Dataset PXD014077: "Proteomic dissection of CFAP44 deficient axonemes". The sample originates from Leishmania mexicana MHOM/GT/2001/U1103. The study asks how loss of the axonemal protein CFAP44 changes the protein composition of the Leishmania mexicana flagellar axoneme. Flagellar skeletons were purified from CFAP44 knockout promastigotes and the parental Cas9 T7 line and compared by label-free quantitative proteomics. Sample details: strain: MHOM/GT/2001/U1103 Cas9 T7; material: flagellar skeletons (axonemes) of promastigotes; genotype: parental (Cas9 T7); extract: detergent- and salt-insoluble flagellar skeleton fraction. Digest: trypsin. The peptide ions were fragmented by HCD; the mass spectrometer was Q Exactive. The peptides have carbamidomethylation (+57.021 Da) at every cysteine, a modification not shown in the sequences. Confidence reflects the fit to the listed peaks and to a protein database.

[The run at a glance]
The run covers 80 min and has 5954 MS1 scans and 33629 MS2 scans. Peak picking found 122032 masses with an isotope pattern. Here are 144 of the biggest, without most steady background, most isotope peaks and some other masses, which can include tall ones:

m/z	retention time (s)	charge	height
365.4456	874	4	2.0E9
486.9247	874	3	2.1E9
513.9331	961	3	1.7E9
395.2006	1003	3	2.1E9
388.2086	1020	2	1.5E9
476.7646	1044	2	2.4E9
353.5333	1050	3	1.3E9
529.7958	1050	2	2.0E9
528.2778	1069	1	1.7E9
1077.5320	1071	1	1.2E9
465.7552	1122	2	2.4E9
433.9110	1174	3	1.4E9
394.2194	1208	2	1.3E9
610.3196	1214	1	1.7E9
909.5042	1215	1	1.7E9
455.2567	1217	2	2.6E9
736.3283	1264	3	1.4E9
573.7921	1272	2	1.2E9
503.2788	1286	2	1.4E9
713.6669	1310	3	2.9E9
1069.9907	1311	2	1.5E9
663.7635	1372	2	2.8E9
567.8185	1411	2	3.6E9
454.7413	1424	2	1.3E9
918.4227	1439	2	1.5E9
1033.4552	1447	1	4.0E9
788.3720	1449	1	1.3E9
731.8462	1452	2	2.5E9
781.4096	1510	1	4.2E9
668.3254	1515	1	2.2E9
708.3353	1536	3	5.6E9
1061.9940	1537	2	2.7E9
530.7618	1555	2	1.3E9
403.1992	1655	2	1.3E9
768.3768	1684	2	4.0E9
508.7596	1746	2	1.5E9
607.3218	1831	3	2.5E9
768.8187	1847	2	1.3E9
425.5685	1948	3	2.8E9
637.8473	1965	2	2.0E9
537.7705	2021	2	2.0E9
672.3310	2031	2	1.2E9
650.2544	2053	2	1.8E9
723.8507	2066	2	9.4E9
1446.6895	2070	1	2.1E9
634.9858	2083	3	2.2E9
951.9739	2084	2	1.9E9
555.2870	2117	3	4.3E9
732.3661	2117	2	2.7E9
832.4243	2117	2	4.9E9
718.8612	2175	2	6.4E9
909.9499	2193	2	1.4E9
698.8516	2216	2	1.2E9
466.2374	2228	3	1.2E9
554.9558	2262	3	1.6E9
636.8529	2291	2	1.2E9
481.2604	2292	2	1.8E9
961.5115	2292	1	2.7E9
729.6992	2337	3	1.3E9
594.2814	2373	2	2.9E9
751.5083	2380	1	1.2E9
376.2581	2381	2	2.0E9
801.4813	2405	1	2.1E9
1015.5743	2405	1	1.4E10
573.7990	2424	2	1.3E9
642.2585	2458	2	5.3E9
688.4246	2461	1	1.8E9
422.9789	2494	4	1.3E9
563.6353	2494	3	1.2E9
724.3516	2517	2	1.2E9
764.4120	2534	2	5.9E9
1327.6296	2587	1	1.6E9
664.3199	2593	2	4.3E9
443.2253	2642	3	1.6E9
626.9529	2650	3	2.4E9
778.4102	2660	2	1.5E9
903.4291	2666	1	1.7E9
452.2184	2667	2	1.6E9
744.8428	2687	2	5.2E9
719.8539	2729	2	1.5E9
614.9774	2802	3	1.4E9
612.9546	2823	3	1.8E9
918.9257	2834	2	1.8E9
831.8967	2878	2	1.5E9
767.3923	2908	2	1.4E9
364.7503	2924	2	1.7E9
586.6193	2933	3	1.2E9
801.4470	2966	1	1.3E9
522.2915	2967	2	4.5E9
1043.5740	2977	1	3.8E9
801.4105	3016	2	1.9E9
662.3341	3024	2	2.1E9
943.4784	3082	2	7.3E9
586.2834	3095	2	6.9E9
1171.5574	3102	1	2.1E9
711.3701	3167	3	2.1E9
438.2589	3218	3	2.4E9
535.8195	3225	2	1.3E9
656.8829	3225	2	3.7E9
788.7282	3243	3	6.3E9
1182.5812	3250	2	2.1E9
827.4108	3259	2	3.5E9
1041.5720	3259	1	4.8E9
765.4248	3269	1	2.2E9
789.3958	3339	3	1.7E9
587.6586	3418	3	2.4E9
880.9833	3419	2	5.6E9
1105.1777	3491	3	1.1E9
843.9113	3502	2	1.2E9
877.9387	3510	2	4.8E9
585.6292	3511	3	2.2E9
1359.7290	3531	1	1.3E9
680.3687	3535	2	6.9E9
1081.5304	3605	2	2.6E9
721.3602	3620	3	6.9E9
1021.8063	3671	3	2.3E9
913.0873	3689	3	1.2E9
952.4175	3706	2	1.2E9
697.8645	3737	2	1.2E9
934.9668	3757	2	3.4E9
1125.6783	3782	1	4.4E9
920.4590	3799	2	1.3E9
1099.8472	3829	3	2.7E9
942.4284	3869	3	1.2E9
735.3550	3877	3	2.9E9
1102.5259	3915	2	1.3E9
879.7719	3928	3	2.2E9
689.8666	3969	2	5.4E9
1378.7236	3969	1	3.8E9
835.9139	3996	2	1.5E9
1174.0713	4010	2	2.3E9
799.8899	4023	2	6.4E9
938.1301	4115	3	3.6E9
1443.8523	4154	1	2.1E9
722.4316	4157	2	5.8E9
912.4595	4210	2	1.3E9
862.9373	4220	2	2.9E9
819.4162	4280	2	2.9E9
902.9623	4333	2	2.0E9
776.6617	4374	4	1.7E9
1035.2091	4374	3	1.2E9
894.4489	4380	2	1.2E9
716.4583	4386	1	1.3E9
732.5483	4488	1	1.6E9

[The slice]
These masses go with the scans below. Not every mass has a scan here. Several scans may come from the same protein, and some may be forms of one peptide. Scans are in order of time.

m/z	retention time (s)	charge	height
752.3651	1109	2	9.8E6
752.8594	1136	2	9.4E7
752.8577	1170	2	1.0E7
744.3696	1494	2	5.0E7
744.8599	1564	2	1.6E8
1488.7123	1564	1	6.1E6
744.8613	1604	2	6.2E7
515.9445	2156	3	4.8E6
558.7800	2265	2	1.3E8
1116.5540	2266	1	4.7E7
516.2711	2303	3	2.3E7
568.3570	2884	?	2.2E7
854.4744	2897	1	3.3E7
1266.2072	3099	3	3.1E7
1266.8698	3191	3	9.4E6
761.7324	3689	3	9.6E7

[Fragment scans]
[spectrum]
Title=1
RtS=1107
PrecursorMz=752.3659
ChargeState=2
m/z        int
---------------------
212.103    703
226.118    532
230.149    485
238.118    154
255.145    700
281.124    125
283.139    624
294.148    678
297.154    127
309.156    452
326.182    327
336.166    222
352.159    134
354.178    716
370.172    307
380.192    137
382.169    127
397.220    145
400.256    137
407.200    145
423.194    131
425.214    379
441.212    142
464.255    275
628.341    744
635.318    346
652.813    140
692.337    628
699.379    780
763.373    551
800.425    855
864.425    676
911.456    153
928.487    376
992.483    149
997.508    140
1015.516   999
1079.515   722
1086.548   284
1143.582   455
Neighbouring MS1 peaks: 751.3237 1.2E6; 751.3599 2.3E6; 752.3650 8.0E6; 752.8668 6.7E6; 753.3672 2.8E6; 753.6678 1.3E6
Assignment: AAGPGASQTAGGNGLM[+15.9949]K
How sure: very high
Protein: Uncharacterized protein (LMXM_31_0360, E9B2F7)
Annotated peaks: 1015.516 [y11-CH4SO] | 800.425 [y9-CH4SO] | 699.379 [y8-CH4SO] | 628.341 [y7-CH4SO] | 1079.515 [y11] | 354.178 [b5] | 212.103 [internal-GPG] | 294.148 [y2] | 864.425 [y9] | 692.337 [y7] | 283.139 [internal-AGPG] | 763.373 [y8] | 226.118 [internal-AGP] | 230.149 [y2-CH4SO] | 1143.582 [y13-CH4SO] | 425.214 [b6] | 928.487 [y10-CH4SO] | 635.318 [y6] | 326.182 [a5] | 1086.548 [y12-CH4SO] | 464.255 [y4] | 336.166 [b5-H2O] | 992.483 [y10] | 397.220 [a6] | 407.200 [b6-H2O] | 441.212 [internal-PGASQ] | 652.813 [y14²⁺] | 400.256 [y4-CH4SO] | 297.154 [b4]

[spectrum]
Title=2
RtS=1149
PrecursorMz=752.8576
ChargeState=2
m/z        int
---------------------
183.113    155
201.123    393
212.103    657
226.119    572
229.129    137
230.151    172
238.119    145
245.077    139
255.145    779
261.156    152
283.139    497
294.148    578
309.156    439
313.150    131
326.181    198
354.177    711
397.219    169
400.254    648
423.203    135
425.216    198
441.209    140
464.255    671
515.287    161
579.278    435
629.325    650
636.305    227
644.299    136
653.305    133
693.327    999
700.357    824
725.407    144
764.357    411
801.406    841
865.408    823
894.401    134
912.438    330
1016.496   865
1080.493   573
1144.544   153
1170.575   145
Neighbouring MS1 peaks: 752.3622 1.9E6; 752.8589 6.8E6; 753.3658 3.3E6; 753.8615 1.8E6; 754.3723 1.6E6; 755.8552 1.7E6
Compared with scan 1, this peptide measures about 0.98 Da heavier. The peaks in common include that scan's b5, b6, y2 and y4. Shifted by that mass: scan 1's y6 to 636.305, y7 to 693.327, y8 to 764.357, y9 to 865.408, y11 to 1080.493.
Assignment: AAGPGASQTAGGN[+0.9840]GLM[+15.9949]K
How sure: very high
Protein: Uncharacterized protein (LMXM_31_0360, E9B2F7)
Annotated peaks: 693.327 [y7] | 1016.496 [y11-CH4SO] | 801.406 [y9-CH4SO] | 700.357 [y8-CH4SO] | 865.408 [y9] | 354.177 [b5] | 464.255 [y4] | 212.103 [internal-GPG] | 629.325 [y7-CH4SO] | 400.254 [y4-CH4SO] | 294.148 [y2] | 1080.493 [y11] | 226.119 [internal-AGP] | 283.139 [internal-AGPG] | 579.278 [y5] | 764.357 [y8] | 636.305 [y6] | 326.181 [a5] | 425.216 [b6] | 230.151 [y2-CH4SO] | 397.219 [a6] | 441.209 [internal-PGASQ] | 644.299 [y14-H2O²⁺] | 653.305 [y14²⁺] | 313.150 [internal-PGAS]

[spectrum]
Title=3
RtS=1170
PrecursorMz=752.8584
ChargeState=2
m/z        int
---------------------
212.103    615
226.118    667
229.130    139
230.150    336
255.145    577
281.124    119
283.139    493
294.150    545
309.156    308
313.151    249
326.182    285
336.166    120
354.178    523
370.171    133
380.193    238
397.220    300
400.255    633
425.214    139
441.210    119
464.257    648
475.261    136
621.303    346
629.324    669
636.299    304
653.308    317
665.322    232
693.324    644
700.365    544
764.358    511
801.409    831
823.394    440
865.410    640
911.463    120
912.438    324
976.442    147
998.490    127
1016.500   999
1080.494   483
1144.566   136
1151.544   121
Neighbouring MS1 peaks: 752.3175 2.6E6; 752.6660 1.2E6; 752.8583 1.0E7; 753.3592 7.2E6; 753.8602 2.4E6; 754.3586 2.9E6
Same precursor as scan 2 and at about the same time. Recurring here: that scan's y2, y4, y6, y7, y8, y9, y11 and y14²⁺.
Assignment: AAGPGASQTAGGN[+0.9840]GLM[+15.9949]K
How sure: very high
Protein: Uncharacterized protein (LMXM_31_0360, E9B2F7)
Annotated peaks: 1016.500 [y11-CH4SO] | 801.409 [y9-CH4SO] | 629.324 [y7-CH4SO] | 226.118 [internal-AGP] | 464.257 [y4] | 693.324 [y7] | 865.410 [y9] | 400.255 [y4-CH4SO] | 212.103 [internal-GPG] | 294.150 [y2] | 700.365 [y8-CH4SO] | 354.178 [b5] | 764.358 [y8] | 283.139 [internal-AGPG] | 1080.494 [y11] | 230.150 [y2-CH4SO] | 653.308 [y14²⁺] | 636.299 [y6] | 397.220 [a6] | 326.182 [a5] | 313.151 [internal-PGAS] | 976.442 [y10-NH3] | 425.214 [b6] | 1144.566 [y13-CH4SO] | 1151.544 [y12] | 336.166 [b5-H2O] | 441.210 [internal-PGASQ]

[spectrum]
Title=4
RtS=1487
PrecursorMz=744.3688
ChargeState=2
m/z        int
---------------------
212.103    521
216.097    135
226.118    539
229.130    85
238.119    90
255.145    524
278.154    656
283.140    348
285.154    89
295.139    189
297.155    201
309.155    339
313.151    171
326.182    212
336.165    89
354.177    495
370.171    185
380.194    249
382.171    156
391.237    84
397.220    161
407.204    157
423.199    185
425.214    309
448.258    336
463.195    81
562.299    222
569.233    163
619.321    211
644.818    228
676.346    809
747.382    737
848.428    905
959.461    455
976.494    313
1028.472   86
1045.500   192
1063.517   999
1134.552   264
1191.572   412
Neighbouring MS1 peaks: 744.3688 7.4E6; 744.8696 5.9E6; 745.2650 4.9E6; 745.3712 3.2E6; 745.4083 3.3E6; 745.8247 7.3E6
Relative to scan 1, the neutral mass is about 15.99 Da lighter. The peaks in common include that scan's b4, b5 and b6. Moved by the same mass: scan 1's y2 to 278.154, y4 to 448.258, y6 to 619.321, y7 to 676.346, y8 to 747.382.
Assignment: AAGPGASQTAGGNGLMK
How sure: very high
Protein: Uncharacterized protein (LMXM_31_0360, E9B2F7)
Annotated peaks: 1063.517 [y11] | 848.428 [y9] | 676.346 [y7] | 747.382 [y8] | 278.154 [y2] | 226.118 [internal-AGP] | 212.103 [internal-GPG] | 354.177 [b5] | 959.461 [y10-NH3] | 1191.572 [y13] | 283.140 [internal-AGPG] | 448.258 [y4] | 976.494 [y10] | 425.214 [b6] | 1134.552 [y12] | 644.818 [y14²⁺] | 562.299 [y5] | 326.182 [a5] | 619.321 [y6] | 297.155 [b4] | 1045.500 [y11-H2O] | 313.151 [internal-PGAS] | 397.220 [a6] | 407.204 [b6-H2O] | 216.097 [internal-SQ] | 285.154 [internal-NGL] | 336.165 [b5-H2O] | 391.237 [y3]

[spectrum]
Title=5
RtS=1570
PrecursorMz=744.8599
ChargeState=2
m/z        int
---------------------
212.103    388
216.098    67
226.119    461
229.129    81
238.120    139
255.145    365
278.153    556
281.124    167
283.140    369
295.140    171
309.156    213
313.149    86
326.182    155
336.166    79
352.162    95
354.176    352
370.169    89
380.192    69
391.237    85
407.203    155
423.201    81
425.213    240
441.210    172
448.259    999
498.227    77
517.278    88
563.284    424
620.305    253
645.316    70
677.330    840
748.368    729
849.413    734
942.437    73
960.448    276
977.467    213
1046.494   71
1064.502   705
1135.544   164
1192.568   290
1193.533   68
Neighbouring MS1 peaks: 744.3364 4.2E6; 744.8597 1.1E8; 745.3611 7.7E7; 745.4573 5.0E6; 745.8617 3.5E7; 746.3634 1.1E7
Compared with scan 4, this peptide measures about 0.98 Da heavier. Shared peaks include scan 4's b5, b6, y2, y3 and y4. Shifted by that mass: that scan's y5 to 563.284, y6 to 620.305, y7 to 677.330, y8 to 748.368, y9 to 849.413.
Assignment: AAGPGASQTAGGN[+0.9840]GLMK
How sure: very high
Protein: Uncharacterized protein (LMXM_31_0360, E9B2F7)
Annotated peaks: 448.259 [y4] | 677.330 [y7] | 849.413 [y9] | 748.368 [y8] | 1064.502 [y11] | 278.153 [y2] | 226.119 [internal-AGP] | 563.284 [y5] | 212.103 [internal-GPG] | 283.140 [internal-AGPG] | 354.176 [b5] | 1192.568 [y13] | 960.448 [y10-NH3] | 620.305 [y6] | 425.213 [b6] | 977.467 [y10] | 441.210 [internal-PGASQ] | 1135.544 [y12] | 326.182 [a5] | 407.203 [b6-H2O] | 313.149 [internal-PGAS] | 391.237 [y3] | 336.166 [b5-H2O] | 1046.494 [y11-H2O] | 645.316 [y14²⁺] | 216.098 [internal-SQ]

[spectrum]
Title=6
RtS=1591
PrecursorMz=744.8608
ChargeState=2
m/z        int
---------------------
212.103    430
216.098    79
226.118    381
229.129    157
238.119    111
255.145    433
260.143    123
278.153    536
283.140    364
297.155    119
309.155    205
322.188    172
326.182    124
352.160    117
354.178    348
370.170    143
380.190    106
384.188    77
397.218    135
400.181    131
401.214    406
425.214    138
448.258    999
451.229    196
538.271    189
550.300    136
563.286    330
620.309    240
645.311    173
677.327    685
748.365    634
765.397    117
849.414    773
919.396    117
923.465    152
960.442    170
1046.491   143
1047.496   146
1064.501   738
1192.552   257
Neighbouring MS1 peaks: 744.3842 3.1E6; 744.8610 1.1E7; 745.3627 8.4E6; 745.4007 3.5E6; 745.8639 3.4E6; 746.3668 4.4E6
Same precursor as scan 5 and at about the same time. The peaks in common include scan 5's y5, y6, y7, y8, y9, y11, y13 and y14²⁺.
Assignment: AAGPGASQTAGGN[+0.9840]GLMK
How sure: very high
Protein: Uncharacterized protein (LMXM_31_0360, E9B2F7)
Annotated peaks: 448.258 [y4] | 849.414 [y9] | 1064.501 [y11] | 677.327 [y7] | 748.365 [y8] | 278.153 [y2] | 212.103 [internal-GPG] | 226.118 [internal-AGP] | 283.140 [internal-AGPG] | 354.178 [b5] | 563.286 [y5] | 1192.552 [y13] | 620.309 [y6] | 645.311 [y14²⁺] | 960.442 [y10-NH3] | 1047.496 [y11-H2O iso1] | 1046.491 [y11-H2O] | 425.214 [b6] | 397.218 [a6] | 326.182 [a5] | 260.143 [y2-H2O] | 297.155 [b4] | 216.098 [internal-SQ]

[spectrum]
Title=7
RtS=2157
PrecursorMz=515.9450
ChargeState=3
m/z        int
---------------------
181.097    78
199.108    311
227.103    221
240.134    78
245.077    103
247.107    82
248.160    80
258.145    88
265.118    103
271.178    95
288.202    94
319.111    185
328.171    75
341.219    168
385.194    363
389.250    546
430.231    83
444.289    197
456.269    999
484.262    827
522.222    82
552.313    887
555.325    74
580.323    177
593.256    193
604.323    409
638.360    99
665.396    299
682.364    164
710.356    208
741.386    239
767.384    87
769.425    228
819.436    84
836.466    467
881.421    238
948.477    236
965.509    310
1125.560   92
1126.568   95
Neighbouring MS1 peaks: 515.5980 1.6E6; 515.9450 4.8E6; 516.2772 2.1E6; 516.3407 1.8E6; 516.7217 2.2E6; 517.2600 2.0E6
Assignment: GRNGVPEGNLYTIR
How sure: very high
Protein: Uncharacterized protein (LMXM_31_0360, E9B2F7)
Annotated peaks: 456.269 [a5] | 552.313 [y4] | 484.262 [b5] | 389.250 [y3] | 836.466 [y7] | 385.194 [b4] | 199.108 [internal-PE-CO] | 965.509 [y8] | 665.396 [y5] | 881.421 [b9] | 948.477 [y8-NH3] | 227.103 [internal-PE] | 710.356 [b7] | 682.364 [a7] | 265.118 [internal-YT] | 271.178 [y2-NH3] | 288.202 [y2] | 767.384 [b8] | 819.436 [y7-NH3] | 247.107 [internal-YT-H2O] | 328.171 [b3]

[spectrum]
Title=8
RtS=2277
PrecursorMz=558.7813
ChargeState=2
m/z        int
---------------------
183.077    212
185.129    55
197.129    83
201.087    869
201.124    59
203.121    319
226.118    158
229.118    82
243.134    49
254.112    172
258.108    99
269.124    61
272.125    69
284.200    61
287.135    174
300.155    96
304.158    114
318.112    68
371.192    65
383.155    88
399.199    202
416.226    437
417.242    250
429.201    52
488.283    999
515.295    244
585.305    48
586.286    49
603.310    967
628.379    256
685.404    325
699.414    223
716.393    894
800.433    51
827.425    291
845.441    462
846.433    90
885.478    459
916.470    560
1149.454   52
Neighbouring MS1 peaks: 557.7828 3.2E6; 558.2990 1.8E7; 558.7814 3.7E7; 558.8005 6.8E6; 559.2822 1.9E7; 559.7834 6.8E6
Assignment: EAAELDALER
How sure: very high
Protein: Uncharacterized protein (LMXM_31_0360, E9B2F7)
Annotated peaks: 488.283 [y4] | 603.310 [y5] | 716.393 [y6] | 201.087 [b2] | 916.470 [y8] | 845.441 [y7] | 827.425 [y7-H2O] | 417.242 [y3] | 183.077 [b2-H2O] | 287.135 [y2-NH3] | 254.112 [b3-H2O] | 304.158 [y2] | 300.155 [internal-LDA] | 383.155 [b4-H2O] | 229.118 [internal-LD] | 272.125 [b3] | 201.124 [internal-LD-CO] | 185.129 [internal-AL] | 429.201 [internal-AELD] | 586.286 [y5-NH3] | 243.134 [internal-EL] | 585.305 [y5-H2O]

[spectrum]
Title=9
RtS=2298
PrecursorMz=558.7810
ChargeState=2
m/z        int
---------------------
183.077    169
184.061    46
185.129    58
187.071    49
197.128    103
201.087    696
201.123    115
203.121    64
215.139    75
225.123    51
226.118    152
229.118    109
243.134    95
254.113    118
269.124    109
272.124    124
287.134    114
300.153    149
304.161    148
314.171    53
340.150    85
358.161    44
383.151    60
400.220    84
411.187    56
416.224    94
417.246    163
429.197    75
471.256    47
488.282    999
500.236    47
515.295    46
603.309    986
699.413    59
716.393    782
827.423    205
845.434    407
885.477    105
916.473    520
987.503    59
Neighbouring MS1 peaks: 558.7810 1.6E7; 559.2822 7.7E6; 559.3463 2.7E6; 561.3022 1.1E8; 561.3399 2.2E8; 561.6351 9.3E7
The same precursor as scan 8 and at about the same time. Recurring here: that scan's b3, y2, y3, y4, y5, y6, y7 and y8.
Assignment: EAAELDALER
How sure: very high
Protein: Uncharacterized protein (LMXM_31_0360, E9B2F7)
Annotated peaks: 488.282 [y4] | 603.309 [y5] | 716.393 [y6] | 201.087 [b2] | 916.473 [y8] | 845.434 [y7] | 827.423 [y7-H2O] | 183.077 [b2-H2O] | 417.246 [y3] | 300.153 [internal-LDA] | 304.161 [y2] | 272.124 [b3] | 254.113 [b3-H2O] | 201.123 [internal-LD-CO] | 287.134 [y2-NH3] | 229.118 [internal-LD] | 243.134 [internal-EL] | 340.150 [internal-ELD-H2O] | 400.220 [y3-NH3] | 215.139 [internal-EL-CO] | 429.197 [internal-AELD] | 987.503 [y9] | 185.129 [internal-AL] | 314.171 [internal-AEL] | 225.123 [internal-EL-H2O] | 187.071 [internal-DA] | 471.256 [y4-NH3] | 358.161 [internal-ELD]

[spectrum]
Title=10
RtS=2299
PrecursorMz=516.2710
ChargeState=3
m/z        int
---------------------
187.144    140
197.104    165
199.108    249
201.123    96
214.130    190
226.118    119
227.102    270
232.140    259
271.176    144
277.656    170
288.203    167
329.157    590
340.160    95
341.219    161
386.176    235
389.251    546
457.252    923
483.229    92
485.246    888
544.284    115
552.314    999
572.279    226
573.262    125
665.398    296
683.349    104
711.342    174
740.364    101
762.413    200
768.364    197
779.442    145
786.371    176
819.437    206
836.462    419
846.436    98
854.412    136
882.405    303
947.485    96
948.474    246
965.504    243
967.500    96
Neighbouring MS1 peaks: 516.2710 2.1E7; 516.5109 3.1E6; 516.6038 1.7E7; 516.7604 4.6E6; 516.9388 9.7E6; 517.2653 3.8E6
Against scan 7, the neutral mass is about 0.98 Da heavier. Recurring here: that scan's y2, y3, y4, y5, y7 and y8. Shifted by that mass: scan 7's b3 to 329.157, b4 to 386.176, b5 to 485.246, b7 to 711.342, b8 to 768.364.
Assignment: GRN[+0.9840]GVPEGNLYTIR
How sure: very high
Protein: Uncharacterized protein (LMXM_31_0360, E9B2F7)
Annotated peaks: 552.314 [y4] | 457.252 [a5] | 485.246 [b5] | 329.157 [b3] | 389.251 [y3] | 836.462 [y7] | 882.405 [b9] | 665.398 [y5] | 227.102 [internal-PE] | 199.108 [internal-PE-CO] | 948.474 [y8-NH3] | 965.504 [y8] | 386.176 [b4] | 819.437 [y7-NH3] | 762.413 [y6-NH3] | 768.364 [b8] | 214.130 [b2] | 711.342 [b7] | 288.203 [y2] | 197.104 [b2-NH3] | 779.442 [y6] | 271.176 [y2-NH3] | 854.412 [a9] | 683.349 [a7] | 740.364 [a8] | 947.485 [y8-H2O]

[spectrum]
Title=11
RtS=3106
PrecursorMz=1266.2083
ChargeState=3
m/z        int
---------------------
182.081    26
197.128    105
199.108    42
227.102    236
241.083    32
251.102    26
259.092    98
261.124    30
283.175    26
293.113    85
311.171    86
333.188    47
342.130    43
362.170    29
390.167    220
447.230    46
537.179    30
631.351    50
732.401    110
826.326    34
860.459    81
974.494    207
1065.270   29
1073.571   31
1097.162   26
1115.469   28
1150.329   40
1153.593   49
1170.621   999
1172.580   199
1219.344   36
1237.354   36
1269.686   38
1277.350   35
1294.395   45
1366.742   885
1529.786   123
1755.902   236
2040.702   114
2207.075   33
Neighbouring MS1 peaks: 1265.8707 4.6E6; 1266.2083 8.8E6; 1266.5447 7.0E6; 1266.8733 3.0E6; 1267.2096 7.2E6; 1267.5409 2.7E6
Assignment: NGCNCCCHSSGPGGVSSFDPEYPVPVNQTALNASR via the M+1 peak
How sure: high
Protein: Uncharacterized protein (LMXM_31_0360, E9B2F7)
Annotated peaks: 1170.621 [y11] | 1366.742 [y13] | 1755.902 [y16] | 227.102 [internal-PE] | 390.167 [internal-PEY] | 974.494 [y9] | 1529.786 [y14] | 2040.702 [b19] | 732.401 [y7] | 197.128 [internal-PV] | 311.171 [internal-PVN] | 293.113 [internal-EY] | 860.459 [y8] | 631.351 [y6] | 1153.593 [y11-NH3] | 333.188 [y3] | 447.230 [y4] | 1294.395 [b11] | 342.130 [internal-DPE] | 199.108 [internal-PE-CO] | 1150.329 [b9] | 1269.686 [y12] | 1237.354 [b10] | 1219.344 [b10-H2O] | 1277.350 [b11-NH3] | 1073.571 [y10] | 261.124 [internal-YP]

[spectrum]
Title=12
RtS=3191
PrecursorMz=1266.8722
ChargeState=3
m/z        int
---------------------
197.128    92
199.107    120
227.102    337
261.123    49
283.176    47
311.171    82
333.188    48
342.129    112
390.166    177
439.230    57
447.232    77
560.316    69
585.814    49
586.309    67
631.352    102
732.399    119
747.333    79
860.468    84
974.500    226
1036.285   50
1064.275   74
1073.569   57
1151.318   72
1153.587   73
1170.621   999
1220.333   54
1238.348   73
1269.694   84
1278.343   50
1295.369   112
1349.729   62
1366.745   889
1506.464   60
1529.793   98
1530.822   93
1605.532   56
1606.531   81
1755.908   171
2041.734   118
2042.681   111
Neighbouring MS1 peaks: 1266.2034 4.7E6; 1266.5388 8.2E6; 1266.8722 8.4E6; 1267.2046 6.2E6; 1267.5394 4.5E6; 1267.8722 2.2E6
Assignment: N[+0.9840]GCNCCCHSSGPGGVSSFDPEYPVPVNQTALNASR via the M+2 peak
How sure: moderate
Other candidates: NGCN[+0.9840]CCCHSSGPGGVSSFDPEYPVPVNQTALNASR via the M+2 peak (very low)
Protein: Uncharacterized protein (LMXM_31_0360, E9B2F7)
Annotated peaks for the leading candidate: 1170.621 [y11] | 1366.745 [y13] | 227.102 [internal-PE] | 974.500 [y9] | 390.166 [internal-PEY] | 1755.908 [y16] | 199.107 [internal-PE-CO] | 732.399 [y7] | 1295.369 [b11] | 342.129 [internal-DPE] | 631.352 [y6] | 197.128 [internal-PV] | 1269.694 [y12] | 860.468 [y8] | 311.171 [internal-PVN] | 1606.531 [b15 iso1] | 447.232 [y4] | 1064.275 [b8] | 1153.587 [y11-NH3] | 1238.348 [b10] | 1151.318 [b9] | 560.316 [y5] | 1349.729 [y13-NH3] | 1506.464 [b14] | 439.230 [internal-PVNQ] | 1073.569 [y10] | 1605.532 [b15] | 1220.333 [b10-H2O] | 1036.285 [a8] | 1278.343 [b11-NH3] | 261.123 [internal-YP] | 585.814 [y11²⁺] | 333.188 [y3]

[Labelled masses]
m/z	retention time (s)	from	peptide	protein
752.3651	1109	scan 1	AAGPGASQTAGGNGLM[+15.9949]K	Uncharacterized protein (E9B2F7)
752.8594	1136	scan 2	AAGPGASQTAGGN[+0.9840]GLM[+15.9949]K	Uncharacterized protein (E9B2F7)
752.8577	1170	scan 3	AAGPGASQTAGGN[+0.9840]GLM[+15.9949]K	Uncharacterized protein (E9B2F7)
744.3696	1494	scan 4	AAGPGASQTAGGNGLMK	Uncharacterized protein (E9B2F7)
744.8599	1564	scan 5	AAGPGASQTAGGN[+0.9840]GLMK	Uncharacterized protein (E9B2F7)
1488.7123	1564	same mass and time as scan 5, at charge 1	AAGPGASQTAGGN[+0.9840]GLMK	Uncharacterized protein (E9B2F7)
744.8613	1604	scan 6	AAGPGASQTAGGN[+0.9840]GLMK	Uncharacterized protein (E9B2F7)
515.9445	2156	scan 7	GRNGVPEGNLYTIR	Uncharacterized protein (E9B2F7)
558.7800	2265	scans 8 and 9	EAAELDALER	Uncharacterized protein (E9B2F7)
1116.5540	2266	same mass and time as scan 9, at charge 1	EAAELDALER	Uncharacterized protein (E9B2F7)
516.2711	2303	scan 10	GRN[+0.9840]GVPEGNLYTIR	Uncharacterized protein (E9B2F7)
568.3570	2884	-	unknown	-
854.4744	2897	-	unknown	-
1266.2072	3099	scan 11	NGCNCCCHSSGPGGVSSFDPEYPVPVNQTALNASR via the M+1 peak	Uncharacterized protein (E9B2F7)
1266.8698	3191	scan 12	N[+0.9840]GCNCCCHSSGPGGVSSFDPEYPVPVNQTALNASR via the M+2 peak (uncertain)	Uncharacterized protein (E9B2F7)
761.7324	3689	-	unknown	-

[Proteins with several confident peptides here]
- Scans 1, 2, 3, 4, 5, 6, 7, 8, 9, 10, 11 and 12: 4 peptides of Uncharacterized protein (LMXM_31_0360, E9B2F7). These scans cover residues 42-90, 96-112 and 122-131 of its 366 residues.